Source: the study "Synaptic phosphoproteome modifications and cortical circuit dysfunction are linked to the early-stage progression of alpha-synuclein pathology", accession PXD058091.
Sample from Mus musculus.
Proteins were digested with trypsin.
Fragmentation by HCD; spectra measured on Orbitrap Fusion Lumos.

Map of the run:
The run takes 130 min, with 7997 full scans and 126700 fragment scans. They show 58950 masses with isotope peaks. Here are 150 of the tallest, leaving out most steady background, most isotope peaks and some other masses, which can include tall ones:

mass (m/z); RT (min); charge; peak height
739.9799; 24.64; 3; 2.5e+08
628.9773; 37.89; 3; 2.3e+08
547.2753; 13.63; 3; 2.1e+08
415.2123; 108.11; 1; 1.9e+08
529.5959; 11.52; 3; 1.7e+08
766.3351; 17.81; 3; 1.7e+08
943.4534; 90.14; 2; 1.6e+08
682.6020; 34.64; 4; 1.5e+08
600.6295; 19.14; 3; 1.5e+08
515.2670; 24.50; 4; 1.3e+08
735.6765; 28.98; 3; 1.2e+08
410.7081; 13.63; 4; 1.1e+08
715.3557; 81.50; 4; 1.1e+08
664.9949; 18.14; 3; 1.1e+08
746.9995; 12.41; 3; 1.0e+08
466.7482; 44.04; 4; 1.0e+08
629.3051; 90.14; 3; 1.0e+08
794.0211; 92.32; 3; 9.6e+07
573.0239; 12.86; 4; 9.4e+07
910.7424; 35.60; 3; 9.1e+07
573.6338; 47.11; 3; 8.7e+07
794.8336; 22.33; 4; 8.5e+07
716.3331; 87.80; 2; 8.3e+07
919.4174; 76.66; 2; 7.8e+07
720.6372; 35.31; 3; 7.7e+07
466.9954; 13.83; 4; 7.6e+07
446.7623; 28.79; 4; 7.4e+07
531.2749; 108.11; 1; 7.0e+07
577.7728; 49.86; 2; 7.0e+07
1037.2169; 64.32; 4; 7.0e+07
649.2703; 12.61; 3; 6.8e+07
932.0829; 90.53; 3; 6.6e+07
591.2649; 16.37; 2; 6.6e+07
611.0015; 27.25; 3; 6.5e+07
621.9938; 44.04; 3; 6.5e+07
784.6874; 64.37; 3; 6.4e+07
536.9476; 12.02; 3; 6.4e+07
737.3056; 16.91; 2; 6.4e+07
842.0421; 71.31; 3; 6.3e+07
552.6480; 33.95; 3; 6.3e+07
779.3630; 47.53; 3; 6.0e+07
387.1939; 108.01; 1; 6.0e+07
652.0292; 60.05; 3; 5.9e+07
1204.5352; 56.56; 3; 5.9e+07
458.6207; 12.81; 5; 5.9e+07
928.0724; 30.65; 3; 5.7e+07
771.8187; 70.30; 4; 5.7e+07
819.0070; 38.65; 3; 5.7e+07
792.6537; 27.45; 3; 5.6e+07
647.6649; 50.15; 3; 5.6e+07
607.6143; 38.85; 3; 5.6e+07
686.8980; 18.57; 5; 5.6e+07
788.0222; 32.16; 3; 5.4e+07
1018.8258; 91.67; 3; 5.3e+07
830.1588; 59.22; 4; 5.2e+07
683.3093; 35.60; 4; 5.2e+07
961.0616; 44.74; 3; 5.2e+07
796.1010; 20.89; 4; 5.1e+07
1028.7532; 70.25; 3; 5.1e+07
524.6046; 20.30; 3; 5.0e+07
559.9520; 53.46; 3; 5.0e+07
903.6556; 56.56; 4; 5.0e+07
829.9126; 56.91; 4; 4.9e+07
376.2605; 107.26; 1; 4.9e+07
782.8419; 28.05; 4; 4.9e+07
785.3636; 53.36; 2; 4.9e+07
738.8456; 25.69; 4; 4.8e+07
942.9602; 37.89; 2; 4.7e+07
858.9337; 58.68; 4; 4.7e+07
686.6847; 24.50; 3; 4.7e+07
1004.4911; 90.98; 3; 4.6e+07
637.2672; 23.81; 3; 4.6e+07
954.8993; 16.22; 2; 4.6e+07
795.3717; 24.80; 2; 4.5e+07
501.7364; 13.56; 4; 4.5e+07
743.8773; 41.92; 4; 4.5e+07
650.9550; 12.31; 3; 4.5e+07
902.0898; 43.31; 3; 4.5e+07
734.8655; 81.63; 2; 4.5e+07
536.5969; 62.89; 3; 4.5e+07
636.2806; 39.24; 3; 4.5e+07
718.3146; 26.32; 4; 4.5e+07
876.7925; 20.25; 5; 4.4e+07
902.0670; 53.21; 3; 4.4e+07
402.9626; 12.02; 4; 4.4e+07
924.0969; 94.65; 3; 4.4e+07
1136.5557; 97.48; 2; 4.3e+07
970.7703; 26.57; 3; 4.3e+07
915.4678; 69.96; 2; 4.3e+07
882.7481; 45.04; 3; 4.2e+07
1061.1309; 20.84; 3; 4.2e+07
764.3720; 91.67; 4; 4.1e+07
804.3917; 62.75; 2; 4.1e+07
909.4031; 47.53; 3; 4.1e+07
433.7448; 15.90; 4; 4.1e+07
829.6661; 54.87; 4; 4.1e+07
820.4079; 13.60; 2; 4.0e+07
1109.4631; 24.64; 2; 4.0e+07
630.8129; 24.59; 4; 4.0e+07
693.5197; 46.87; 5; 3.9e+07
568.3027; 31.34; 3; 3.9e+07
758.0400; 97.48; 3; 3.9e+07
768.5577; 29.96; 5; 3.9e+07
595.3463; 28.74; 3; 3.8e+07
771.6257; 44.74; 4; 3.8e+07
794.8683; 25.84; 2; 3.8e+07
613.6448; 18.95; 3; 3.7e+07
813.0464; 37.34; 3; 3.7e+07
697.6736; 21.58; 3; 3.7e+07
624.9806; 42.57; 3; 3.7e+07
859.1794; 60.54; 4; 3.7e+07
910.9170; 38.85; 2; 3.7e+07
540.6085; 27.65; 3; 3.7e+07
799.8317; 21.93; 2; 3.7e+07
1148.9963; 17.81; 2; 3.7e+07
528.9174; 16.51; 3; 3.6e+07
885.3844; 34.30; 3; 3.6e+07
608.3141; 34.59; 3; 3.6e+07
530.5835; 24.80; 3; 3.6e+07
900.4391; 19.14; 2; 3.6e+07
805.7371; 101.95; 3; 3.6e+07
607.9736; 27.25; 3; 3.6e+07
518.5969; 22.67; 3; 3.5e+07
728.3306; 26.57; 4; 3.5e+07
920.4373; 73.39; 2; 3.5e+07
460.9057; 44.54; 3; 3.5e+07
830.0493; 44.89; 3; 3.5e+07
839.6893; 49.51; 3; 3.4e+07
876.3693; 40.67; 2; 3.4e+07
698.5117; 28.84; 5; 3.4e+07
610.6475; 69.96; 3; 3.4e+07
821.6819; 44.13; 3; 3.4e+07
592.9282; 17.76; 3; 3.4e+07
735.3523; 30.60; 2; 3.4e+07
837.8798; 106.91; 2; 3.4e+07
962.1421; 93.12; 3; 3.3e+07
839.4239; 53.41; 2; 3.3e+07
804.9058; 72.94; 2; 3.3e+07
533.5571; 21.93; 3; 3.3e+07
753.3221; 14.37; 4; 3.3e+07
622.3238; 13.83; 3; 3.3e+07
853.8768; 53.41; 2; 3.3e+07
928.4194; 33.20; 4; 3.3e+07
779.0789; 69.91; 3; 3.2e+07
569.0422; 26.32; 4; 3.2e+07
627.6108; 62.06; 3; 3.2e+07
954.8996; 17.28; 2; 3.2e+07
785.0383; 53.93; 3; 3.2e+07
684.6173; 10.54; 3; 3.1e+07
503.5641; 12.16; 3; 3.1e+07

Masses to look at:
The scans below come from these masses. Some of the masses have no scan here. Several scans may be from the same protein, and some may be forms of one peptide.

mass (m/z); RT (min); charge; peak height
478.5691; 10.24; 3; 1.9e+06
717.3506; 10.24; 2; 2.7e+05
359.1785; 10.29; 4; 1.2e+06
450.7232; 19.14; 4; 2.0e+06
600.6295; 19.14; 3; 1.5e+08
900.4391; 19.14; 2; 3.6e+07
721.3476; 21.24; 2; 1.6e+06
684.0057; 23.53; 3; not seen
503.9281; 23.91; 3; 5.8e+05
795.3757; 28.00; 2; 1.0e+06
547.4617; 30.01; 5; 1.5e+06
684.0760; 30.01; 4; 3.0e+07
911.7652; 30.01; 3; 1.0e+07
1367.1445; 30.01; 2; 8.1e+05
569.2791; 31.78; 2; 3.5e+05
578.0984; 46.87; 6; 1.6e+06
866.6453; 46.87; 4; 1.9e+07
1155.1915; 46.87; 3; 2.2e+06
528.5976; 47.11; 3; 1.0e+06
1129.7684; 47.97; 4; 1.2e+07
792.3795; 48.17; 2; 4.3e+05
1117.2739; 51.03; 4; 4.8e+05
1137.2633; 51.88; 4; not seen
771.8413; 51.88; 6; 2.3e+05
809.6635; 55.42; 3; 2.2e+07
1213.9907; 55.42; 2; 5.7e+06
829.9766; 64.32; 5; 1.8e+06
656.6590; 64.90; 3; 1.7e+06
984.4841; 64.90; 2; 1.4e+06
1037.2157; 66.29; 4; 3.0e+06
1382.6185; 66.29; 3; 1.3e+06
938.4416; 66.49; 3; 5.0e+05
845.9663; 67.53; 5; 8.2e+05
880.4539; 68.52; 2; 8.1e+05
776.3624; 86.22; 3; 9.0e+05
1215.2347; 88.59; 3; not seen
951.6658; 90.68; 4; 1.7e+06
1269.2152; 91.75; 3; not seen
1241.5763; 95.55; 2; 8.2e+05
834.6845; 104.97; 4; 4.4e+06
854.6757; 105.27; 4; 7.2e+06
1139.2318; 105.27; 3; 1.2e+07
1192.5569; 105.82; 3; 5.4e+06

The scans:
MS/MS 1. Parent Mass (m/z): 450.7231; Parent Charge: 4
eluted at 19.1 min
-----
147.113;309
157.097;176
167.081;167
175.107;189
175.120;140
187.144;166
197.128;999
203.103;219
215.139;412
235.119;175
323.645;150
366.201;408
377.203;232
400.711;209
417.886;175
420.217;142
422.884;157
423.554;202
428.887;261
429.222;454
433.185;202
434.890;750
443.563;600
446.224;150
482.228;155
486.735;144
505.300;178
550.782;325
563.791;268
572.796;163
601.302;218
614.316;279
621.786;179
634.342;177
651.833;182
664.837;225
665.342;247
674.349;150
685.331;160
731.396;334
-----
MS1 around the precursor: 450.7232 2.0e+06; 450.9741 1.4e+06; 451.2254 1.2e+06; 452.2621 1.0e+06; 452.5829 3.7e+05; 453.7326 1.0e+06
Possible identities:
#1 ELITTKDTS[Phospho]PEKTEK: 0.95
Source protein: Microtubule-associated protein 2 (Map2, P20357)
Labelled peaks: y1 at 147.11 | y3 at 377.20 | y4 at 505.30 | y5 at 634.34 | y6 at 731.40 | y6^2+ at 366.20 | y10^2+ at 621.79 | y12^3+ at 482.23 | y7-H3PO4^2+ at 400.71 | y10-H3PO4^2+ at 572.80 | a2 at 215.14 | precursor-H2O^4+ at 446.22

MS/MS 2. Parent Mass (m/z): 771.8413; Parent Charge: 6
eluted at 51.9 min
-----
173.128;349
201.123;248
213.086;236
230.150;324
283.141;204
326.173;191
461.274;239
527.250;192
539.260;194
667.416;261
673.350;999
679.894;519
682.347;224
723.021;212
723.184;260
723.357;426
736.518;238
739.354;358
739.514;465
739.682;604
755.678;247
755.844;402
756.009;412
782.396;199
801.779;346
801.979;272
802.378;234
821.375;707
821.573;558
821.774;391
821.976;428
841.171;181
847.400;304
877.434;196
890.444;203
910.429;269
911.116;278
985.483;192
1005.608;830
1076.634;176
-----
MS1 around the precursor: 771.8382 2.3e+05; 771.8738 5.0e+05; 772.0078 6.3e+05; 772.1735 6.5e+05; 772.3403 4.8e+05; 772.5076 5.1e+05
Possible identities: not identified

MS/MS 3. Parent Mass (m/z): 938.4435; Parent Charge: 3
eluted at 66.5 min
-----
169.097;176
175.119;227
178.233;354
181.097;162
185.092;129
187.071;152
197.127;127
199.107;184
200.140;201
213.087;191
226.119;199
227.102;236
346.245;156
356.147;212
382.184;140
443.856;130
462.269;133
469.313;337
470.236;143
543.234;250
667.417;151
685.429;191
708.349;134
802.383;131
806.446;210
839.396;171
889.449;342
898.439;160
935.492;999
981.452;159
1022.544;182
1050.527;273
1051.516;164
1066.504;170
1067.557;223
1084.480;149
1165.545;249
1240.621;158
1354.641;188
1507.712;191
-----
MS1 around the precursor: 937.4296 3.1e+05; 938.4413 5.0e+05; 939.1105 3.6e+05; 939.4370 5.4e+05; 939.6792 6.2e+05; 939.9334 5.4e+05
Possible identities:
#1 KLQVPTPEEMSNLT[Phospho]PESS[Phospho]PELAKK: 0.65
#2 KLQVPTPEEMSNLT[Phospho]PES[Phospho]SPELAKK: 0.15
#3 KLQVPTPEEMS[Phospho]NLTPESS[Phospho]PELAKK: 0.10
#4 other: 0.10
Source protein: Serine/threonine-protein kinase BRSK2 (Brsk2, Q69Z98)
Labelled peaks (top candidate): y3 at 346.25 | y6 at 685.43 | y8^2+ at 470.24 | y10 at 1165.55 | b4 at 469.31 | b6 at 667.42 | b9 at 1022.54 | b11 at 1240.62 | b12 at 1354.64 | b17^2+ at 981.45 | y10-H3PO4 at 1067.56 | PEE internal at 356.15
Probable co-eluting peptide: HGGYQPSDEHKTDLNPDNLQGGDDLDPNYVLSSR, 4+, precursor 939.19. Ions: y1 at 175.12 | y4 at 462.27 | b5 at 543.23 | y8 at 935.49 | y9 at 1050.53

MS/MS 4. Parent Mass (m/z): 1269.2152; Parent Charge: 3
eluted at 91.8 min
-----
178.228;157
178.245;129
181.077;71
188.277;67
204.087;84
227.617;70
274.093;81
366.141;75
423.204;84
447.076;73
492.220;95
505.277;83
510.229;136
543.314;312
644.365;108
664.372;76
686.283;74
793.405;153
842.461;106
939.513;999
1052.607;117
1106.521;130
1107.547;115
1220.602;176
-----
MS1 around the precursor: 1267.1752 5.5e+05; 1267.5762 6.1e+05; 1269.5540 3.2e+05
Possible identities: unknown

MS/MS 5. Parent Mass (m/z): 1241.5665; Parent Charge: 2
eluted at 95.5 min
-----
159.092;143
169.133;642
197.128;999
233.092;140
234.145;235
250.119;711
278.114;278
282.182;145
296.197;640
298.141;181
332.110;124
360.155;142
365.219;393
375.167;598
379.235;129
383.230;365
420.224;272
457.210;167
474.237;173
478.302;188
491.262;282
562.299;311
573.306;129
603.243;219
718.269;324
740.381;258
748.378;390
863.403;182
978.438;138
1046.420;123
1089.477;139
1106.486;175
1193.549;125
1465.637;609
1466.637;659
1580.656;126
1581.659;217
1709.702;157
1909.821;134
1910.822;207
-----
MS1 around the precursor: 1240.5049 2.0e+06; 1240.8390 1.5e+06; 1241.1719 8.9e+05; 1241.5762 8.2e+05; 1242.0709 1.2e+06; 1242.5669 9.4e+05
Possible identities:
#1 NYPVVSIEDPFDQDDWAAWSK: 0.99
Source protein: Gamma-enolase (Eno2, P17183)
Labelled peaks: y2 at 234.15 | y3 at 420.22 | y4 at 491.26 | y5 at 562.30 | y6 at 748.38 | y7 at 863.40 | y8 at 978.44 | y9 at 1106.49 | y12 at 1465.64 | y13 at 1580.66 | y14 at 1709.70 | y16 at 1909.82 | b2 at 278.11 | b3 at 375.17 | b4 at 474.24 | b5 at 573.31 | y9-NH3 at 1089.48 | b4-NH3 at 457.21 | a2 at 250.12 | PV-CO internal at 169.13 | PV internal at 197.13 | PVV internal at 296.20 | DPF internal at 360.16 | PVVS internal at 383.23 | PFDQD internal at 603.24 | PFDQDD internal at 718.27 | Imm-W at 159.09 | y12 isotope at 1466.64 | y13 isotope at 1581.66 | y16 isotope at 1910.82

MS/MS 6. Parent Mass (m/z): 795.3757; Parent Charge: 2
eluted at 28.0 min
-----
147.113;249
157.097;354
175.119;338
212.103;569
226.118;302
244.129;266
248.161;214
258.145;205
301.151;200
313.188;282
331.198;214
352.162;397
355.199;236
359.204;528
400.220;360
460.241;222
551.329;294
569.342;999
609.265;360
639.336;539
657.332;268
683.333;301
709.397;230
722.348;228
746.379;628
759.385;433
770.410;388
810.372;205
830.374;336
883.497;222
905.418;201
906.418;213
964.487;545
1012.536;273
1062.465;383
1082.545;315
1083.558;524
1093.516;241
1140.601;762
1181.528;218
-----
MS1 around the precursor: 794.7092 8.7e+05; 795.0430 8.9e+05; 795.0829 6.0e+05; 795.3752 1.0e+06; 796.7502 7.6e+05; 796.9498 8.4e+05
Possible identities:
#1 VDHGAEIITQS[Phospho]PSR: 0.80
#2 VDHGAEIIT[Phospho]QSPSR: 0.10
Source protein: Microtubule-associated protein 2 (Map2, P20357)
Labelled peaks (top candidate): y1 at 175.12 | y3 at 359.20 | b3 at 352.16 | b6 at 609.27 | b7 at 722.35 | y6-H3PO4 at 657.33 | y7-H3PO4 at 770.41 | y8-H3PO4 at 883.50 | y9-H3PO4 at 1012.54 | y11-H3PO4 at 1140.60 | y12-H3PO4^2+ at 639.34 | precursor-H3PO4^2+ at 746.38

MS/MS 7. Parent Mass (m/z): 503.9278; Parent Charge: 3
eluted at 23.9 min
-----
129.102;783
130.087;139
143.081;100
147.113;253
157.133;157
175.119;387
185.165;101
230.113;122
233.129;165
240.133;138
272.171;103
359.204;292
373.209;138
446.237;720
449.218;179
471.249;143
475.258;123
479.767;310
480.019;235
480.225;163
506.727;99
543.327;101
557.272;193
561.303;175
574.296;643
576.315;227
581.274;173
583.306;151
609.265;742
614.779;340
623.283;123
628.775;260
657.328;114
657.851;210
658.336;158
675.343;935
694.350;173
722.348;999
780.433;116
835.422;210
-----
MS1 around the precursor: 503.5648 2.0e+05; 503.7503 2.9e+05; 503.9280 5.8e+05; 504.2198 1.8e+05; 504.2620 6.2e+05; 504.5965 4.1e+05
Possible identities:
#1 VDHGAEIITQSPSR: 0.99
Source protein: Microtubule-associated protein 2 (Map2, P20357)
Labelled peaks: y1 at 175.12 | y3 at 359.20 | y4 at 446.24 | y5 at 574.30 | y6 at 675.34 | b5 at 480.23 | b6 at 609.27 | b7 at 722.35 | y5-NH3 at 557.27 | y6-H2O at 657.33 | a7 at 694.35 | TQ internal at 230.11

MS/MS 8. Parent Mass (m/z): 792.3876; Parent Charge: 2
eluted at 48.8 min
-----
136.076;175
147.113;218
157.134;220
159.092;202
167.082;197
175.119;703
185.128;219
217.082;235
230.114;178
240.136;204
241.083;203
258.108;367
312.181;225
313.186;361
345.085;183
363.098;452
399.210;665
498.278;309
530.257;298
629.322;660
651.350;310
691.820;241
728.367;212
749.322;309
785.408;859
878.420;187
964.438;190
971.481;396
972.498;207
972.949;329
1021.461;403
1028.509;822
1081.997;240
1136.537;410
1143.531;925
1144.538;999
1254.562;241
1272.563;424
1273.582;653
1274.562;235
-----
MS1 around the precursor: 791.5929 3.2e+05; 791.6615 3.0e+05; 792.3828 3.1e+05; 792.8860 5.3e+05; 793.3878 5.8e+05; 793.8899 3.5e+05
Possible identities:
#1 LAQENGWGVMVSHR: 0.90
Source protein: Gamma-enolase (Eno2, P17183)
Labelled peaks: y1 at 175.12 | y2 at 312.18 | y3 at 399.21 | y4 at 498.28 | y5 at 629.32 | y7 at 785.41 | y8 at 971.48 | y9 at 1028.51 | b2 at 185.13 | b3 at 313.19 | y11-NH3 at 1254.56 | y12-NH3^2+ at 691.82 | a2 at 157.13 | QE-CO internal at 230.11 | QE internal at 258.11 | Imm-W at 159.09

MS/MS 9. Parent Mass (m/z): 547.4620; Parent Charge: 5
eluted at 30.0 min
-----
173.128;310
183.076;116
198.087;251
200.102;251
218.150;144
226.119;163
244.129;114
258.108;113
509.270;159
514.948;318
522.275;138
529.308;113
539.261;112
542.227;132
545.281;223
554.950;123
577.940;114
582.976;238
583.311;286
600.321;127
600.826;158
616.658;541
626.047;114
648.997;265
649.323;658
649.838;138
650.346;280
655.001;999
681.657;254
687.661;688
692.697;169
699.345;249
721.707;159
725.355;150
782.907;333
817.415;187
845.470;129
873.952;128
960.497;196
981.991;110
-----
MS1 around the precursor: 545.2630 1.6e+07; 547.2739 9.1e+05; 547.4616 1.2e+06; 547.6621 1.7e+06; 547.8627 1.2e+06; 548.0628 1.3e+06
Possible identities:
#1 GSAQESLDTIS[Phospho]PKNQHDEKELQAK: 0.90
Source protein: Microtubule-associated protein 2 (Map2, P20357)
Labelled peaks: y2 at 218.15 | y7 at 845.47 | y8 at 960.50 | y13^2+ at 782.91 | y13^3+ at 522.28 | y14^3+ at 577.94 | y16^3+ at 649.32 | y17^3+ at 687.66 | y18^3+ at 725.36 | y14-H3PO4^2+ at 817.42 | y15-H3PO4^2+ at 873.95 | y17-H3PO4^2+ at 981.99 | b3-H2O at 198.09

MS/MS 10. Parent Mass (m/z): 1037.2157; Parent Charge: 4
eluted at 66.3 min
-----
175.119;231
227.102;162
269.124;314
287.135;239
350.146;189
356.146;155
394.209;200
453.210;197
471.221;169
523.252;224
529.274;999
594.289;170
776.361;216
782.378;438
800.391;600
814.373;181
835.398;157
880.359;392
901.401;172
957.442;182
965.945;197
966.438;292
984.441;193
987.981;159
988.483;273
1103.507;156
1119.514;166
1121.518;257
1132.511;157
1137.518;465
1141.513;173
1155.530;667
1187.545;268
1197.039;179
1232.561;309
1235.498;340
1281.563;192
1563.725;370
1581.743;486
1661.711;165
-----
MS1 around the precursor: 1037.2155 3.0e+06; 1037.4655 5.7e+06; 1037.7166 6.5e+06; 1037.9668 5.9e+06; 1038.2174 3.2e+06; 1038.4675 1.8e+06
Possible identities:
#1 ASQPSPPAQEAGYSTLAQSYTPDHPSELPEEPSS[Phospho]PQER: 0.30
#2 ASQPSPPAQEAGYSTLAQSYT[Phospho]PDHPSELPEEPSSPQER: 0.05
#3 ASQPSPPAQEAGYSTLAQSYTPDHPSELPEEPS[Phospho]SPQER: 0.05
#4 other: 0.60
Source protein: Microtubule-associated protein 2 (Map2, P20357), if the peptide is right
Labelled peaks (top candidate): y1 at 175.12 | y4 at 529.27 | y7 at 880.36 | y10 at 1235.50 | y14 at 1661.71 | b3 at 287.14 | b5 at 471.22 | b12 at 1121.52 | y7-H3PO4 at 782.38 | y10-H3PO4 at 1137.52 | y14-H3PO4 at 1563.73 | y20-H3PO4^2+ at 1132.51 | b3-H2O at 269.12 | b5-H2O at 453.21 | b12-H2O at 1103.51 | PE internal at 227.10 | PDH internal at 350.15 | PEE internal at 356.15 | PPAQ internal at 394.21 | PPAQE internal at 523.25 | PPAQEA internal at 594.29

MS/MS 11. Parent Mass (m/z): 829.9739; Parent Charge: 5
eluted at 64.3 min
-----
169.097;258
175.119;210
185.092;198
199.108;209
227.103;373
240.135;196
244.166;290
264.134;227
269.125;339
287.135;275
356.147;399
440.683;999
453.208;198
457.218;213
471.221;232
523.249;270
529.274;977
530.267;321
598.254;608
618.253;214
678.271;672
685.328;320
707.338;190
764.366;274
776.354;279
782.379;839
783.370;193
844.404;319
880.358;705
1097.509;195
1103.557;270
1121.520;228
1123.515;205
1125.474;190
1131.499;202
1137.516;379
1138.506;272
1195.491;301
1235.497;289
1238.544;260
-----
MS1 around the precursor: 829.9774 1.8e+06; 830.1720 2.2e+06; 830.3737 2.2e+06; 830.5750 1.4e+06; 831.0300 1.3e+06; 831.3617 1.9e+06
Possible identities:
#1 ASQPSPPAQEAGYSTLAQSYTPDHPSELPEEPSS[Phospho]PQER: 0.50
#2 ASQPSPPAQEAGYSTLAQSYTPDHPSELPEEPS[Phospho]SPQER: 0.10
#3 other: 0.40
Source protein: Microtubule-associated protein 2 (Map2, P20357), if the peptide is right
Labelled peaks (top candidate): y1 at 175.12 | y4 at 529.27 | y7 at 880.36 | y7^2+ at 440.68 | y10 at 1235.50 | y10^2+ at 618.25 | b3 at 287.14 | b5 at 471.22 | b12 at 1121.52 | y6-H3PO4 at 685.33 | y7-H3PO4 at 782.38 | b3-H2O at 269.13 | b5-H2O at 453.21 | PA internal at 169.10 | PS internal at 185.09 | TP internal at 199.11 | PE internal at 227.10 | PEE internal at 356.15 | PPAQE internal at 523.25

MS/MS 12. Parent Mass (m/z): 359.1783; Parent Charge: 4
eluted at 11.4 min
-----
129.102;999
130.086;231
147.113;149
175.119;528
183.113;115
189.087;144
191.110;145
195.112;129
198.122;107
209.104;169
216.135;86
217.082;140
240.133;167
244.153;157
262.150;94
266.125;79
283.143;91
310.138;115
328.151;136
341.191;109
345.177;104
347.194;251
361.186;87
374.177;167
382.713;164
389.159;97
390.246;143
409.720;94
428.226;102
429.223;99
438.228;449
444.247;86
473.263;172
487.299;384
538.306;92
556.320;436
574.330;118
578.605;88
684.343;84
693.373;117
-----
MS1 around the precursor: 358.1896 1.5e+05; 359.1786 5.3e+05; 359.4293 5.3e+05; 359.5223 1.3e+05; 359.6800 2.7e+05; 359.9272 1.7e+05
Possible identities:
#1 KSEVQAHS[Phospho]PSRK: 0.99
Source protein: Microtubule-associated protein 2 (Map2, P20357)
Labelled peaks: y1 at 147.11 | y3 at 390.25 | y4 at 487.30 | y4^2+ at 244.15 | b2 at 216.14 | b3 at 345.18 | b4 at 444.25 | y1-H2O at 129.10 | y1-NH3 at 130.09 | y5-H3PO4 at 556.32 | y6-H3PO4 at 693.37 | y6-H3PO4^2+ at 347.19 | y7-H3PO4^2+ at 382.71 | b2-H2O at 198.12 | b3-NH3 at 328.15 | PSR internal at 341.19

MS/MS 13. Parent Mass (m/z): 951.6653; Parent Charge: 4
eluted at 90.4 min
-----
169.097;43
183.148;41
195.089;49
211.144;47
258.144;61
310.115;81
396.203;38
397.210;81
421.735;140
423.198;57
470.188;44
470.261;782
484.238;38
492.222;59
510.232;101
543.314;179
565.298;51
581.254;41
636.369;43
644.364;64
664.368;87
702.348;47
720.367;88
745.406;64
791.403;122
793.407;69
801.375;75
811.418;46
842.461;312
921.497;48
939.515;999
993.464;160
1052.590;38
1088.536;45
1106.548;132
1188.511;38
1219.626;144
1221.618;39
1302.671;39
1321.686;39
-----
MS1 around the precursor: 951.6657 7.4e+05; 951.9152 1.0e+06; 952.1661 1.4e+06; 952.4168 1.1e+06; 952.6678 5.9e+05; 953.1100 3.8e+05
Possible identities:
#1 GHDLSPLASDILTNTS[Phospho]GS[Phospho]MDEGDDYLPPTTPAVEK: 0.20
#2 GHDLSPLASDILTNT[Phospho]SGS[Phospho]MDEGDDYLPPTTPAVEK: 0.15
#3 GHDLSPLASDILTNT[Phospho]S[Phospho]GSMDEGDDYLPPTTPAVEK: 0.10
#4 GHDLSPLASDILTNTS[Phospho]GSMDEGDDY[Phospho]LPPTTPAVEK: 0.10
#5 other: 0.45
Source protein: Microtubule-associated protein 2 (Map2, P20357), if the peptide is right
Labelled peaks (top candidate): y5 at 543.31 | y6 at 644.36 | y7 at 745.41 | y8 at 842.46 | y8^2+ at 421.74 | y9 at 939.52 | y9^2+ at 470.26 | y10 at 1052.59 | b2 at 195.09 | b3 at 310.12 | b4 at 423.20 | b5 at 510.23 | b7 at 720.37 | b8 at 791.40 | b8^2+ at 396.20 | b10 at 993.46 | b11 at 1106.55 | b12 at 1219.63 | y2-H2O at 258.14 | y9-H2O at 921.50 | b5-H2O at 492.22 | b11-H2O at 1088.54 | b13-H2O at 1302.67 | PA internal at 169.10 | PL-CO internal at 183.15 | PL internal at 211.14 | PPTT internal at 397.21 | PLASD internal at 484.24 | PPTTPA internal at 565.30

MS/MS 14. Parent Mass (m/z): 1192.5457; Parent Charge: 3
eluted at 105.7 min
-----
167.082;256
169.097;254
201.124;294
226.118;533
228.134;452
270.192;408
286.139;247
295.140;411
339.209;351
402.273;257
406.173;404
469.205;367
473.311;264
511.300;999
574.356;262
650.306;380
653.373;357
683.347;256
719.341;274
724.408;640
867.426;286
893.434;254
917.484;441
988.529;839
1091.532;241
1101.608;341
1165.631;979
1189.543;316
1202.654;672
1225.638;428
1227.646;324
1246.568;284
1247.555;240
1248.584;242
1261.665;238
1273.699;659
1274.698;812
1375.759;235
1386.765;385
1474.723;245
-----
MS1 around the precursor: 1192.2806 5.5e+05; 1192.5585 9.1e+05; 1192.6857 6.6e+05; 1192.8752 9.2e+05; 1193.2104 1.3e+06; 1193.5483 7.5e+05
Possible identities:
#1 RLS[Phospho]NVSSS[Phospho]GS[Phospho]INLLES[Phospho]PQLATLAEDVTAALAK: 0.15
#2 RLS[Phospho]NVSS[Phospho]SGS[Phospho]INLLES[Phospho]PQLATLAEDVTAALAK: 0.15
#3 RLS[Phospho]NVS[Phospho]SSGS[Phospho]INLLES[Phospho]PQLATLAEDVTAALAK: 0.15
#4 RLS[Phospho]NVSS[Phospho]S[Phospho]GSINLLES[Phospho]PQLATLAEDVTAALAK: 0.10
#5 other: 0.45
Source protein: Microtubule-associated protein 2 (Map2, P20357), if the peptide is right
Labelled peaks (top candidate): y4 at 402.27 | y5 at 473.31 | y6 at 574.36 | y9 at 917.48 | y10 at 988.53 | y11 at 1101.61 | y12 at 1202.65 | y13 at 1273.70 | y14 at 1386.77 | b2 at 270.19 | b5 at 650.31 | y2-NH3 at 201.12 | b3-H3PO4 at 339.21 | y13 isotope at 1274.70

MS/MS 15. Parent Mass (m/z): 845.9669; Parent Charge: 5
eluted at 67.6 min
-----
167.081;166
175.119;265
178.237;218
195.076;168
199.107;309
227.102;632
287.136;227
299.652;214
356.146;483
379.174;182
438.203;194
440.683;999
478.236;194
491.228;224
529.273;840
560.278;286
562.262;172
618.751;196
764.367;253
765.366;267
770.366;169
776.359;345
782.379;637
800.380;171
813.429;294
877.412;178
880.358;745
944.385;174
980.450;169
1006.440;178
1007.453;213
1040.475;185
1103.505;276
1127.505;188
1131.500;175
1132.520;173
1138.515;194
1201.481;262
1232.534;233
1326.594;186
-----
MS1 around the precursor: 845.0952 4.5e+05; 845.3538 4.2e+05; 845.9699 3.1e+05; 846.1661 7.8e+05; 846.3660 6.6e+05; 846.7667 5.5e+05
Possible identities:
#1 ASQPS[Phospho]PPAQEAGYSTLAQSYTPDHPSELPEEPSS[Phospho]PQER: 0.70
#2 ASQPS[Phospho]PPAQEAGYSTLAQSYTPDHPSELPEEPS[Phospho]SPQER: 0.05
#3 ASQPSPPAQEAGYS[Phospho]TLAQSYTPDHPSELPEEPSS[Phospho]PQER: 0.05
#4 other: 0.20
Source protein: Microtubule-associated protein 2 (Map2, P20357), if the peptide is right
Labelled peaks (top candidate): y1 at 175.12 | y4 at 529.27 | y7 at 880.36 | y7^2+ at 440.68 | b3 at 287.14 | b9 at 944.39 | b12 at 1201.48 | y5-H3PO4^2+ at 299.65 | y7-H3PO4 at 782.38 | y9-H3PO4 at 1040.48 | y18-H3PO4^2+ at 1007.45 | y20-H3PO4^2+ at 1132.52 | b12-H3PO4 at 1103.51 | TP internal at 199.11 | PE internal at 227.10 | PEE internal at 356.15

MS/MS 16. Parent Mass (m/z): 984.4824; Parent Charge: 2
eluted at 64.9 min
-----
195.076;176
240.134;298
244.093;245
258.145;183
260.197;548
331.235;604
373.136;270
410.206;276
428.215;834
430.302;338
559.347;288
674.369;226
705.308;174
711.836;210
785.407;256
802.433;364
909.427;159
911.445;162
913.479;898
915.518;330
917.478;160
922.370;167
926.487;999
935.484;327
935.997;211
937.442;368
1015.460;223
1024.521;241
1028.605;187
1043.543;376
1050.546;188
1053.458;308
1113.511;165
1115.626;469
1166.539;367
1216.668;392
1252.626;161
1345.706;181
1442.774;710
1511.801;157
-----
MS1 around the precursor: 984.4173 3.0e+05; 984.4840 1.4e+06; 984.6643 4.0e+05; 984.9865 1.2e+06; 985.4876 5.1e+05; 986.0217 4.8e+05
Possible identities:
#1 KETS[Phospho]PETSLIQDEVALK: 0.95
#2 KET[Phospho]SPETSLIQDEVALK: 0.05
Source protein: Microtubule-associated protein 2 (Map2, P20357)
Labelled peaks (top candidate): y2 at 260.20 | y3 at 331.24 | y4 at 430.30 | y5 at 559.35 | y6 at 674.37 | y7 at 802.43 | y8 at 915.52 | y9 at 1028.61 | y10 at 1115.63 | y11 at 1216.67 | y12 at 1345.71 | y13 at 1442.77 | b2 at 258.15 | b9 at 1053.46 | b10 at 1166.54 | b12^2+ at 705.31 | b16^2+ at 911.45 | y7-NH3 at 785.41 | y14-H3PO4 at 1511.80 | b2-H2O at 240.13 | b4-H3PO4 at 428.22 | b8-H2O at 922.37 | precursor-H3PO4^2+ at 935.48 | QD internal at 244.09 | QDE internal at 373.14

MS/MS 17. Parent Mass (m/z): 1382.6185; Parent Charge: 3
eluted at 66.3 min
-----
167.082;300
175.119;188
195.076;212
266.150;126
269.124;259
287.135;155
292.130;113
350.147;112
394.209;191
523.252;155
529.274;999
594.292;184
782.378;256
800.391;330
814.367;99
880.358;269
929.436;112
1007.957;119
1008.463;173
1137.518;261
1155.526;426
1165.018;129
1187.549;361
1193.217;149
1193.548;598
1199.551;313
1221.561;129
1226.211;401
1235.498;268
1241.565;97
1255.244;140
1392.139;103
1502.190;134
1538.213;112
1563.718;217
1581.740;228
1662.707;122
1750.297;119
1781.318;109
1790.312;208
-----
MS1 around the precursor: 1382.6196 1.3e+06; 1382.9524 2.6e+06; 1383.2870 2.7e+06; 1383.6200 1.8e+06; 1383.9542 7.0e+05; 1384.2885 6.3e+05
Possible identities:
#1 ASQPSPPAQEAGYSTLAQSYT[Phospho]PDHPSELPEEPSSPQER: 0.25
#2 ASQPS[Phospho]PPAQEAGYSTLAQSYTPDHPSELPEEPSSPQER: 0.10
#3 ASQPSPPAQEAGYSTLAQS[Phospho]YTPDHPSELPEEPSSPQER: 0.05
#4 ASQPSPPAQEAGYS[Phospho]TLAQSYTPDHPSELPEEPSSPQER: 0.05
#5 other: 0.55
Source protein: Microtubule-associated protein 2 (Map2, P20357), if the peptide is right
Labelled peaks (top candidate): y1 at 175.12 | y4 at 529.27 | y7 at 800.39 | y8 at 929.44 | y10 at 1155.53 | y14 at 1581.74 | b3 at 287.14 | y7-H2O at 782.38 | y10-H2O at 1137.52 | y14-H2O at 1563.72 | b3-H2O at 269.12 | PPA internal at 266.15 | AGY internal at 292.13 | PDH internal at 350.15 | PPAQ internal at 394.21 | PPAQE internal at 523.25 | PPAQEA internal at 594.29

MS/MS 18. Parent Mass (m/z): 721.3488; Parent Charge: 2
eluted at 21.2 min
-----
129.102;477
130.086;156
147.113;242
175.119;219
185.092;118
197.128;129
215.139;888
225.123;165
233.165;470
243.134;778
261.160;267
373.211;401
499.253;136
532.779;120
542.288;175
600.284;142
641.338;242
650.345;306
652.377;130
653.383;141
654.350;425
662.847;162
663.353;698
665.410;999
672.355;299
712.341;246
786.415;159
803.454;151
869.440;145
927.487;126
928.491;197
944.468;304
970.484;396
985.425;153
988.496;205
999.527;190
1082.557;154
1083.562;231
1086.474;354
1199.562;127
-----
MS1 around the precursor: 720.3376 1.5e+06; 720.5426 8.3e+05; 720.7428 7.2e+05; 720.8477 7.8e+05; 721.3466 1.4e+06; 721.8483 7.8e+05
Possible identities:
#1 ELITTKDTS[Phospho]PEK: 0.65
#2 ELITTKDT[Phospho]SPEK: 0.15
#3 ELITT[Phospho]KDTSPEK: 0.05
Source protein: Microtubule-associated protein 2 (Map2, P20357)
Labelled peaks (top candidate): y1 at 147.11 | y3 at 373.21 | y8 at 985.43 | y9 at 1086.47 | y10 at 1199.56 | y10^2+ at 600.28 | b2 at 243.13 | y1-H2O at 129.10 | y1-NH3 at 130.09 | y9-H3PO4 at 988.50 | b2-H2O at 225.12 | a2 at 215.14 | precursor-H3PO4^2+ at 672.36 | precursor-H2O^2+ at 712.34

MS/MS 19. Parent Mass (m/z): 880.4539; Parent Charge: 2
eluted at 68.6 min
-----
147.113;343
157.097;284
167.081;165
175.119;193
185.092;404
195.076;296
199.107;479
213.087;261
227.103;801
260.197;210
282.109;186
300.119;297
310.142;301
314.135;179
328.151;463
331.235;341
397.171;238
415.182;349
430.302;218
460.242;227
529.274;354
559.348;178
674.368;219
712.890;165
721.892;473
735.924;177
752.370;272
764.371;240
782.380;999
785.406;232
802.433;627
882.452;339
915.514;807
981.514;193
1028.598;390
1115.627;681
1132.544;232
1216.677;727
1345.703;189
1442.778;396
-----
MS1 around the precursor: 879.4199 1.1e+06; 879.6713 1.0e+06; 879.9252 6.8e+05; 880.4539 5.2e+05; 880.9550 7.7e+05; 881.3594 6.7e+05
Compared with scan 16, the neutral mass is about 208.06 Da lighter. The peaks in common include that scan's y6, y7, y8, y9, y10, y11, y12 and y13.
Possible identities:
#1 ETSPETSLIQDEVALK: 0.99
Source protein: Microtubule-associated protein 2 (Map2, P20357)
Labelled peaks: y1 at 147.11 | y2 at 260.20 | y3 at 331.24 | y4 at 430.30 | y5 at 559.35 | y6 at 674.37 | y7 at 802.43 | y8 at 915.51 | y9 at 1028.60 | y10 at 1115.63 | y11 at 1216.68 | y12 at 1345.70 | y13 at 1442.78 | y13^2+ at 721.89 | b4 at 415.18 | y7-NH3 at 785.41 | y13-H2O^2+ at 712.89 | b2-H2O at 213.09 | b3-H2O at 300.12 | b4-H2O at 397.17 | SP-CO internal at 157.10 | SP-H2O internal at 167.08 | SP internal at 185.09 | PE-CO internal at 199.11 | PE internal at 227.10 | PET-H2O internal at 310.14 | SPE internal at 314.14 | PET internal at 328.15

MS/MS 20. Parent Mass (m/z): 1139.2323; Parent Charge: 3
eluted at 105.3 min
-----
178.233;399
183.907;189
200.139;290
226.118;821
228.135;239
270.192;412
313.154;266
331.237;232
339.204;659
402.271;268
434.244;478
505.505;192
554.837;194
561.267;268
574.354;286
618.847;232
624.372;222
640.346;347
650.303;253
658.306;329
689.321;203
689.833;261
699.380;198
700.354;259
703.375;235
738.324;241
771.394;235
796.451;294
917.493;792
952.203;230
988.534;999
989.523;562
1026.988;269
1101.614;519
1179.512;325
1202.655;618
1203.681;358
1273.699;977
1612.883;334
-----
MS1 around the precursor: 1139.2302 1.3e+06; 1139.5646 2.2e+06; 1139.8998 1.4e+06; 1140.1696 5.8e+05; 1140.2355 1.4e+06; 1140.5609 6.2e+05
Possible identities:
#1 RLS[Phospho]NVSSSGS[Phospho]INLLESPQLATLAEDVTAALAK: 0.20
#2 RLS[Phospho]NVSSS[Phospho]GSINLLESPQLATLAEDVTAALAK: 0.15
#3 RLS[Phospho]NVSS[Phospho]SGSINLLESPQLATLAEDVTAALAK: 0.15
#4 RLS[Phospho]NVS[Phospho]SSGSINLLESPQLATLAEDVTAALAK: 0.10
#5 other: 0.40
Source protein: Microtubule-associated protein 2 (Map2, P20357), if the peptide is right
Labelled peaks (top candidate): y3 at 331.24 | y4 at 402.27 | y6 at 574.35 | y9 at 917.49 | y10 at 988.53 | y11 at 1101.61 | y12 at 1202.66 | y13 at 1273.70 | b2 at 270.19 | b5 at 650.30 | b13^2+ at 738.32 | y2-H2O at 200.14 | PQ internal at 226.12 | IN internal at 228.14 | PQL internal at 339.20 | PQLATL internal at 624.37

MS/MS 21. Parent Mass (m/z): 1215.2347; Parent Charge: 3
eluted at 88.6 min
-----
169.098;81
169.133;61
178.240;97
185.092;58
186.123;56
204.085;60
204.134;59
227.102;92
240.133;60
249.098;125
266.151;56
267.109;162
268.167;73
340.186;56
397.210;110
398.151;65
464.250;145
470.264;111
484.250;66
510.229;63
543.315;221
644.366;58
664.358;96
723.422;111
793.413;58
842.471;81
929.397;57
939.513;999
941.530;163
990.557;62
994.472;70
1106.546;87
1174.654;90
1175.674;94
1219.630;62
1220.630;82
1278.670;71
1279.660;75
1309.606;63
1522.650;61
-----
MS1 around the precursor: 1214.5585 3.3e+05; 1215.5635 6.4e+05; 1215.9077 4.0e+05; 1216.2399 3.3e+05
Possible identities:
#1 GHDLSPLASDILTNTSGSMDEGDDYLPPTTPAVEK: 0.60
#2 other: 0.40
Source protein: Microtubule-associated protein 2 (Map2, P20357), if the peptide is right
Labelled peaks: y5 at 543.32 | y6 at 644.37 | y8 at 842.47 | y9 at 939.51 | y9^2+ at 470.26 | b5 at 510.23 | b11 at 1106.55 | b12 at 1219.63 | PAV internal at 268.17 | PPTT internal at 397.21 | b12 isotope at 1220.63

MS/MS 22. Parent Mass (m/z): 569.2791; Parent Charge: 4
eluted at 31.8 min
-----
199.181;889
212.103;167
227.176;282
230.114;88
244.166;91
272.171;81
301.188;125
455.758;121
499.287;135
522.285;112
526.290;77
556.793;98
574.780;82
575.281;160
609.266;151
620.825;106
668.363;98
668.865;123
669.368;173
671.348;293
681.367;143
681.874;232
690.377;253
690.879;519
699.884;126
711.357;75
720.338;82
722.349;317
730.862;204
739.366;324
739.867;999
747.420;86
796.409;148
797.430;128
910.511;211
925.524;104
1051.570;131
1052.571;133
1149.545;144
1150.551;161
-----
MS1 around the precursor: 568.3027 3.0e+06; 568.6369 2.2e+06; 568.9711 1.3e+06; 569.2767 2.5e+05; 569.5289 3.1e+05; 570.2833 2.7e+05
Possible identities:
#1 VDHGAEIITQS[Phospho]PSRSSVASPR: 0.85
#2 other: 0.15
Source protein: Microtubule-associated protein 2 (Map2, P20357)
Labelled peaks: y2 at 272.17 | y10^2+ at 522.29 | y13^2+ at 720.34 | b6 at 609.27 | b7 at 722.35 | y11-H3PO4^2+ at 556.79 | y12-H3PO4^2+ at 620.83 | y13-H3PO4^2+ at 671.35

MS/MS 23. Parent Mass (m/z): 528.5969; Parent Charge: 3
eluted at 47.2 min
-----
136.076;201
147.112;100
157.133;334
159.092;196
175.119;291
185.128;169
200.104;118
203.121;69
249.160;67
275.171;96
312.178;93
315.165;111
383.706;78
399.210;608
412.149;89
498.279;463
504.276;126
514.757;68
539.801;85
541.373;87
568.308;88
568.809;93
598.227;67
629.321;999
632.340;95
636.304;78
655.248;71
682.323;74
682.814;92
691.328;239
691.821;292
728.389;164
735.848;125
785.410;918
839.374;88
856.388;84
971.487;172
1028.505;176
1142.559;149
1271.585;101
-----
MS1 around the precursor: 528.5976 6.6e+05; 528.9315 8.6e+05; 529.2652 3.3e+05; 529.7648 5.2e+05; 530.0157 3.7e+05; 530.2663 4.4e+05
Same neutral mass as scan 8, in a different charge state, but 2 min earlier. Shared peaks include that scan's y1, y2, y3, y4, y5, y7, y8 and y9.
Possible identities:
#1 LAQENGWGVMVSHR: 0.99
Source protein: Gamma-enolase (Eno2, P17183)
Labelled peaks: y1 at 175.12 | y2 at 312.18 | y3 at 399.21 | y4 at 498.28 | y5 at 629.32 | y5^2+ at 315.17 | y6 at 728.39 | y7 at 785.41 | y8 at 971.49 | y9 at 1028.51 | y9^2+ at 514.76 | y10 at 1142.56 | y11 at 1271.59 | y11^2+ at 636.30 | y13^2+ at 735.85 | b2 at 185.13 | b8 at 856.39 | y12-H2O^2+ at 691.33 | y12-NH3^2+ at 691.82 | b8-NH3 at 839.37 | a2 at 157.13 | AQ internal at 200.10 | Imm-W at 159.09

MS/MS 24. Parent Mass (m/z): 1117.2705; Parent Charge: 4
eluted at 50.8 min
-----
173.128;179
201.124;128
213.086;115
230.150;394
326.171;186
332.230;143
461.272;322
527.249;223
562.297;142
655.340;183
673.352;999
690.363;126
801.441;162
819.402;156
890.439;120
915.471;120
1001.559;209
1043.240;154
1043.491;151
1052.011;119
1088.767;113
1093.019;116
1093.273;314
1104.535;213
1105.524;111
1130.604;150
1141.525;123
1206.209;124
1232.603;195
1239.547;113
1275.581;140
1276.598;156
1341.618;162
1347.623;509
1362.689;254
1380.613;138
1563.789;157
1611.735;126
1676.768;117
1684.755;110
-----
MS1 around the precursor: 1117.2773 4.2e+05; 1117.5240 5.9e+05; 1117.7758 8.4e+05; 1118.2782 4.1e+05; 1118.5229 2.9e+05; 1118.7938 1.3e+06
Possible identities:
#1 VTKPDLVHQEAVDKEESYES[Phospho]SGEHESLTMESLKPDEGKK: 0.25
#2 VTKPDLVHQEAVDKEES[Phospho]YESSGEHESLTMESLKPDEGKK: 0.20
#3 VTKPDLVHQEAVDKEESYESS[Phospho]GEHESLTMESLKPDEGKK: 0.20
#4 VTKPDLVHQEAVDKEESYESSGEHES[Phospho]LTMESLKPDEGKK: 0.20
#5 other: 0.15
Source protein: Microtubule-associated protein 2 (Map2, P20357)
Labelled peaks (top candidate): y3 at 332.23 | y4 at 461.27 | y6 at 673.35 | y7 at 801.44 | y9 at 1001.56 | y10 at 1130.60 | y12 at 1362.69 | b2 at 201.12 | y6-H2O at 655.34 | y23-H3PO4^2+ at 1275.58 | a2 at 173.13 | PD internal at 213.09 | TK internal at 230.15 | PDL internal at 326.17 | PDEGK internal at 527.25 | PDLVH internal at 562.30

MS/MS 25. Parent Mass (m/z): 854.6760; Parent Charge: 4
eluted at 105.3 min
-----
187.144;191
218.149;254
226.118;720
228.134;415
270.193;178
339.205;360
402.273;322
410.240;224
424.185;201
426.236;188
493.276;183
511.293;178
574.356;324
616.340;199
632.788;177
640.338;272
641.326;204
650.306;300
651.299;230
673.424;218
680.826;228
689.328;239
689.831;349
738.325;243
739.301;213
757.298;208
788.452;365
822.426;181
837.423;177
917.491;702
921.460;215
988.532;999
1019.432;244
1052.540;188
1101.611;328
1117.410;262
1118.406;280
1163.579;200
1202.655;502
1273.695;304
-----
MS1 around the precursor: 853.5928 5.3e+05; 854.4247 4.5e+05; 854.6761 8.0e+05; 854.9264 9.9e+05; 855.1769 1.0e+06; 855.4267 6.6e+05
Possible identities:
#1 RLS[Phospho]NVSSS[Phospho]GSINLLESPQLATLAEDVTAALAK: 0.20
#2 RLS[Phospho]NVS[Phospho]SSGSINLLESPQLATLAEDVTAALAK: 0.20
#3 RLS[Phospho]NVSS[Phospho]SGSINLLESPQLATLAEDVTAALAK: 0.20
#4 RLS[Phospho]NVSSSGS[Phospho]INLLESPQLATLAEDVTAALAK: 0.05
#5 other: 0.35
Source protein: Microtubule-associated protein 2 (Map2, P20357), if the peptide is right
Labelled peaks (top candidate): y2 at 218.15 | y4 at 402.27 | y6 at 574.36 | y7 at 673.42 | y8 at 788.45 | y9 at 917.49 | y10 at 988.53 | y11 at 1101.61 | y12 at 1202.66 | y13 at 1273.70 | b2 at 270.19 | b5 at 650.31 | b13^2+ at 738.33 | b10-H2O at 1117.41 | b10-NH3 at 1118.41 | b12-H3PO4^2+ at 632.79 | b13-H3PO4^2+ at 689.33 | PQ internal at 226.12 | IN internal at 228.13 | PQL internal at 339.21 | PQLA internal at 410.24 | SPQL internal at 426.24 | b13-H3PO4^2+ isotope at 689.83

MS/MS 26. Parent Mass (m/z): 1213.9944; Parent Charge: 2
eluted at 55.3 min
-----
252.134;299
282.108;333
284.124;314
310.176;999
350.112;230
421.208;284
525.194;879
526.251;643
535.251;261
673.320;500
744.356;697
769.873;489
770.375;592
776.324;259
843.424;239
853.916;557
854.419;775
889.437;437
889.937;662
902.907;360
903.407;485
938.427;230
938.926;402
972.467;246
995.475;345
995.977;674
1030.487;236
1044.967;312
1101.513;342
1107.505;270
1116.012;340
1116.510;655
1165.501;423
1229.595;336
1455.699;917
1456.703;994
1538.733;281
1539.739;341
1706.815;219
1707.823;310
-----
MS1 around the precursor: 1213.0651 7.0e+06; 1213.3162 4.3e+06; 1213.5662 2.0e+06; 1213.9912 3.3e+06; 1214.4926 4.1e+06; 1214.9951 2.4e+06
Possible identities:
#1 DGS[Phospho]PDAPAT[Phospho]PEKEEVAFSEYK: 0.99
Source protein: Microtubule-associated protein 2 (Map2, P20357)
Labelled peaks: y2 at 310.18 | y4 at 526.25 | y5 at 673.32 | y6 at 744.36 | y7 at 843.42 | y8 at 972.47 | y9 at 1101.51 | y10 at 1229.60 | y12 at 1455.70 | y15^2+ at 902.91 | y16^2+ at 938.43 | y3-H2O at 421.21 | y13-H3PO4 at 1538.73 | y13-H3PO4^2+ at 769.87 | y15-H3PO4 at 1706.82 | y15-H3PO4^2+ at 853.92 | y16-H3PO4^2+ at 889.44 | y18-H3PO4^2+ at 995.48 | b6-H3PO4 at 525.19 | PDA internal at 284.12 | PAT[Phospho] internal at 350.11 | y13-H3PO4^2+ isotope at 770.38 | y15-H3PO4^2+ isotope at 854.42 | y16-H3PO4^2+ isotope at 889.94 | y15^2+ isotope at 903.41 | y16^2+ isotope at 938.93 | y18-H3PO4^2+ isotope at 995.98 | y12 isotope at 1456.70 | y13-H3PO4 isotope at 1539.74 | y15-H3PO4 isotope at 1707.82

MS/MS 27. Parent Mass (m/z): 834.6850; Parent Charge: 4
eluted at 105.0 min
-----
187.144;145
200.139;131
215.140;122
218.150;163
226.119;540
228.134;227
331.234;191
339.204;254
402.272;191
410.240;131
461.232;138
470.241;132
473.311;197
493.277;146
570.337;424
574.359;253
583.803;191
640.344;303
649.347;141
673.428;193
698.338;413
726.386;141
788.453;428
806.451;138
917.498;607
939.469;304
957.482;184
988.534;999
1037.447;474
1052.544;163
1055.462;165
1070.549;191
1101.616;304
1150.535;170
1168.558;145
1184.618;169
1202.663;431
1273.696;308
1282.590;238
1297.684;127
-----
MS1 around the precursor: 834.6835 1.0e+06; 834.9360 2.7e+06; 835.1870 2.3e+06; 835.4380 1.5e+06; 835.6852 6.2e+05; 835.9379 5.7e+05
Possible identities:
#1 RLSNVSS[Phospho]SGSINLLESPQLATLAEDVTAALAK: 0.35
#2 RLSNVSSS[Phospho]GSINLLESPQLATLAEDVTAALAK: 0.35
#3 RLSNVS[Phospho]SSGSINLLESPQLATLAEDVTAALAK: 0.25
Source protein: Microtubule-associated protein 2 (Map2, P20357)
Labelled peaks (top candidate): y2 at 218.15 | y3 at 331.23 | y4 at 402.27 | y5 at 473.31 | y6 at 574.36 | y7 at 673.43 | y8 at 788.45 | y9 at 917.50 | y10 at 988.53 | y11 at 1101.62 | y12 at 1202.66 | y13 at 1273.70 | y16^2+ at 806.45 | b5 at 570.34 | b10 at 1055.46 | b12 at 1282.59 | b13^2+ at 698.34 | y2-H2O at 200.14 | b6-NH3 at 640.34 | b7-H3PO4 at 726.39 | b10-H3PO4 at 957.48 | b10-H2O at 1037.45 | b11-H3PO4 at 1070.55 | b11-H2O at 1150.54 | b12-H3PO4 at 1184.62 | b13-H3PO4 at 1297.68 | b13-H3PO4^2+ at 649.35 | TL-CO internal at 187.14 | TL internal at 215.14 | PQ internal at 226.12 | IN internal at 228.13 | PQL internal at 339.20 | PQLA internal at 410.24

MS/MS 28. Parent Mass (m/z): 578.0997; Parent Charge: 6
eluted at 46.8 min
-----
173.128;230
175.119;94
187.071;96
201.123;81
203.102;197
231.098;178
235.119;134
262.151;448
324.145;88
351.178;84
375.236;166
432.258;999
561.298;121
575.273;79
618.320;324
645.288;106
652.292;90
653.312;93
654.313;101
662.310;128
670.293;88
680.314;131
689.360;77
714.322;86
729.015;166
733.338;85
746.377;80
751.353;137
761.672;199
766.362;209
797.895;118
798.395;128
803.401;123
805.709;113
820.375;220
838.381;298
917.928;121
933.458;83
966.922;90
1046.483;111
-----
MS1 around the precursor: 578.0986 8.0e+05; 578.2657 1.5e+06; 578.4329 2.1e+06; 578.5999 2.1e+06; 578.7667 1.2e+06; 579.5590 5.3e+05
Possible identities:
#1 APHWTSASLTEAAAHPHS[Phospho]PEMKDQGGAGEGLSR: 0.85
#2 APHWTSASLT[Phospho]EAAAHPHSPEMKDQGGAGEGLSR: 0.10
Source protein: Microtubule-associated protein 2 (Map2, P20357)
Labelled peaks (top candidate): y1 at 175.12 | y2 at 262.15 | y3 at 375.24 | y4 at 432.26 | y5 at 561.30 | y6 at 618.32 | y7 at 689.36 | y8 at 746.38 | y9 at 803.40 | y11 at 1046.48 | y13^2+ at 653.31 | y20^3+ at 714.32 | y22^3+ at 761.67 | b6 at 680.31 | b7 at 751.35 | b8 at 838.38 | b13^2+ at 662.31 | b15^2+ at 766.36 | b18^2+ at 966.92 | b5-H2O at 575.27 | b7-H2O at 733.34 | b8-H2O at 820.38 | b9-H2O at 933.46 | b18-H3PO4^2+ at 917.93 | SL-CO internal at 173.13 | GE internal at 187.07 | SL internal at 201.12 | TE-CO internal at 203.10 | TE internal at 231.10 | PH internal at 235.12 | HW internal at 324.15 | AAAH internal at 351.18

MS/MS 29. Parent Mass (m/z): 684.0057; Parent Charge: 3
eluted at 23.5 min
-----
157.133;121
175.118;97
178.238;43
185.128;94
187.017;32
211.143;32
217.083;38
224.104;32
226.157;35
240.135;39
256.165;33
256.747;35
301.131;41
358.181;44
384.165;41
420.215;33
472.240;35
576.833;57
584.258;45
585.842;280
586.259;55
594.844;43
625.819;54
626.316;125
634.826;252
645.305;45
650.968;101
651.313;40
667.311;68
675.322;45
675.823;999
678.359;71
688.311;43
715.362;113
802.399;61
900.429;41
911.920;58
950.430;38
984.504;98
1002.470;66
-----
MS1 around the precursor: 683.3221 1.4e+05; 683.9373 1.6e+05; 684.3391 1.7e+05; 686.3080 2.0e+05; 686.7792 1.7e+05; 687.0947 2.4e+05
Possible identities:
#1 VKDEFTAEKEASPPTSADK: 0.90
Source protein: Microtubule-associated protein 2 (Map2, P20357)
Labelled peaks: y4 at 420.22 | y7 at 715.36 | y7^2+ at 358.18 | y8 at 802.40 | y10 at 1002.47 | y17^2+ at 911.92 | b4 at 472.24 | b2-NH3 at 211.14

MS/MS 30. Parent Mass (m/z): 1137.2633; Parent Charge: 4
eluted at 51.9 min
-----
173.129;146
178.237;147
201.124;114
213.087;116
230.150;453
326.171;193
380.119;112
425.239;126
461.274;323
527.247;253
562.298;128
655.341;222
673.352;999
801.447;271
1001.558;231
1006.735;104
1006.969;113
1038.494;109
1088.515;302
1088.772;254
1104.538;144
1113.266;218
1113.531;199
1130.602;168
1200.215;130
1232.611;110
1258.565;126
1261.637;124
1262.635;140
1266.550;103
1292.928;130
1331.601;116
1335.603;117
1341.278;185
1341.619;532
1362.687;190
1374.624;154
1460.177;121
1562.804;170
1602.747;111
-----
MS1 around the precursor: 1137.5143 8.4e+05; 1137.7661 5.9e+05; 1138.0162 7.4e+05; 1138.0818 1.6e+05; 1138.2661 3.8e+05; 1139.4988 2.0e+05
Possible identities:
#1 VTKPDLVHQEAVDKEES[Phospho]YES[Phospho]SGEHESLTMESLKPDEGKK: 0.20
#2 VTKPDLVHQEAVDKEES[Phospho]YESS[Phospho]GEHESLTMESLKPDEGKK: 0.20
#3 VTKPDLVHQEAVDKEESYES[Phospho]S[Phospho]GEHESLTMESLKPDEGKK: 0.15
#4 VTKPDLVHQEAVDKEES[Phospho]Y[Phospho]ESSGEHESLTMESLKPDEGKK: 0.10
#5 other: 0.35
Source protein: Microtubule-associated protein 2 (Map2, P20357), if the peptide is right
Labelled peaks (top candidate): y4 at 461.27 | y6 at 673.35 | y7 at 801.45 | y9 at 1001.56 | y10 at 1130.60 | y11 at 1261.64 | y12 at 1362.69 | y14 at 1562.80 | b2 at 201.12 | b21^2+ at 1266.55 | y6-H2O at 655.34 | a2 at 173.13 | PDL internal at 326.17 | PDLV internal at 425.24 | PDEGK internal at 527.25 | PDLVH internal at 562.30 | y11 isotope at 1262.64

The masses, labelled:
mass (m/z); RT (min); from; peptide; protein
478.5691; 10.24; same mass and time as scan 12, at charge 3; KSEVQAHS[Phospho]PSRK; Map2
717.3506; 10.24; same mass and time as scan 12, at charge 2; KSEVQAHS[Phospho]PSRK; Map2
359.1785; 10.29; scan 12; KSEVQAHS[Phospho]PSRK; Map2
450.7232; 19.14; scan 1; ELITTKDTS[Phospho]PEKTEK; Map2
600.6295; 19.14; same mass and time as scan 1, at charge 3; ELITTKDTS[Phospho]PEKTEK; Map2
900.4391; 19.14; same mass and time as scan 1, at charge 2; ELITTKDTS[Phospho]PEKTEK; Map2
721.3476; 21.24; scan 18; ELITTKDTS[Phospho]PEK (site uncertain); Map2
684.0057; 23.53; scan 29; VKDEFTAEKEASPPTSADK; Map2
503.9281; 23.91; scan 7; VDHGAEIITQSPSR; Map2
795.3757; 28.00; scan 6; VDHGAEIITQS[Phospho]PSR (site uncertain); Map2
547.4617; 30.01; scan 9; GSAQESLDTIS[Phospho]PKNQHDEKELQAK; Map2
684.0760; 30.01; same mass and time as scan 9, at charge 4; GSAQESLDTIS[Phospho]PKNQHDEKELQAK; Map2
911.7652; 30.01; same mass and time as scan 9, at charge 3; GSAQESLDTIS[Phospho]PKNQHDEKELQAK; Map2
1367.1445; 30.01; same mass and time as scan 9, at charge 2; GSAQESLDTIS[Phospho]PKNQHDEKELQAK; Map2
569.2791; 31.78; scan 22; VDHGAEIITQS[Phospho]PSRSSVASPR; Map2
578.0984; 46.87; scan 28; APHWTSASLTEAAAHPHS[Phospho]PEMKDQGGAGEGLSR (site uncertain); Map2
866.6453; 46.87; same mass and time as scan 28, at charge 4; APHWTSASLTEAAAHPHS[Phospho]PEMKDQGGAGEGLSR (site uncertain); Map2
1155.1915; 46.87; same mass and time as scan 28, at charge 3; APHWTSASLTEAAAHPHS[Phospho]PEMKDQGGAGEGLSR (site uncertain); Map2
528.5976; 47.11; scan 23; LAQENGWGVMVSHR; Eno2
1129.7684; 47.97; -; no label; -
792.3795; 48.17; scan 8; LAQENGWGVMVSHR; Eno2
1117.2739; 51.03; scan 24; VTKPDLVHQEAVDKEESYES[Phospho]SGEHESLTMESLKPDEGKK (site uncertain); Map2
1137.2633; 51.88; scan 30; VTKPDLVHQEAVDKEES[Phospho]YES[Phospho]SGEHESLTMESLKPDEGKK (only a guess); Map2, if the peptide is right
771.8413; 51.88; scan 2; no label; -
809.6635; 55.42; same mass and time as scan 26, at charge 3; DGS[Phospho]PDAPAT[Phospho]PEKEEVAFSEYK; Map2
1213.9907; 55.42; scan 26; DGS[Phospho]PDAPAT[Phospho]PEKEEVAFSEYK; Map2
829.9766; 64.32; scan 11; ASQPSPPAQEAGYSTLAQSYTPDHPSELPEEPSS[Phospho]PQER (only a guess); Map2, if the peptide is right
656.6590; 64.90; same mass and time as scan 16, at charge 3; KETS[Phospho]PETSLIQDEVALK (site uncertain); Map2
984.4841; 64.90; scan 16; KETS[Phospho]PETSLIQDEVALK (site uncertain); Map2
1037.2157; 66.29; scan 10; ASQPSPPAQEAGYSTLAQSYTPDHPSELPEEPSS[Phospho]PQER (only a guess); Map2, if the peptide is right
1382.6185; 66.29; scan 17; ASQPSPPAQEAGYSTLAQSYT[Phospho]PDHPSELPEEPSSPQER (only a guess); Map2, if the peptide is right
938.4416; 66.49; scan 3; KLQVPTPEEMSNLT[Phospho]PESS[Phospho]PELAKK (site uncertain); Brsk2
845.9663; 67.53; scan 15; ASQPS[Phospho]PPAQEAGYSTLAQSYTPDHPSELPEEPSS[Phospho]PQER (uncertain); Map2, if the peptide is right
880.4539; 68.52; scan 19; ETSPETSLIQDEVALK; Map2
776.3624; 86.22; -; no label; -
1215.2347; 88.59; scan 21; GHDLSPLASDILTNTSGSMDEGDDYLPPTTPAVEK (uncertain); Map2, if the peptide is right
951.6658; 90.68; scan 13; GHDLSPLASDILTNTS[Phospho]GS[Phospho]MDEGDDYLPPTTPAVEK (only a guess); Map2, if the peptide is right
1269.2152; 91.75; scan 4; no label; -
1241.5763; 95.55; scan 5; NYPVVSIEDPFDQDDWAAWSK; Eno2
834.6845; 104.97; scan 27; RLSNVSS[Phospho]SGSINLLESPQLATLAEDVTAALAK (site uncertain); Map2
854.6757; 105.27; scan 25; RLS[Phospho]NVSSS[Phospho]GSINLLESPQLATLAEDVTAALAK (only a guess); Map2, if the peptide is right
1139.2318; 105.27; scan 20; RLS[Phospho]NVSSSGS[Phospho]INLLESPQLATLAEDVTAALAK (only a guess); Map2, if the peptide is right
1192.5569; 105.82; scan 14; RLS[Phospho]NVSSS[Phospho]GS[Phospho]INLLES[Phospho]PQLATLAEDVTAALAK (only a guess); Map2, if the peptide is right

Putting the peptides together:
- Scans 1, 6, 7, 9, 12, 16, 18, 19, 22, 24, 26, 27, 28 and 29: 13 peptides of Microtubule-associated protein 2 (Map2, P20357). These scans cover residues 11-43, 598-621, 927-945, 1005-1019, 1120-1174, 1350-1370, 1478-1489 and 1773-1825 of its 1828 residues. Scans 10, 11, 13, 14, 15, 17, 20, 21, 25 and 30 may belong here too.
- Scans 5, 8 and 23: 2 peptides of Gamma-enolase (Eno2, P17183). These scans cover residues 286-306 and 359-372 of its 434 residues.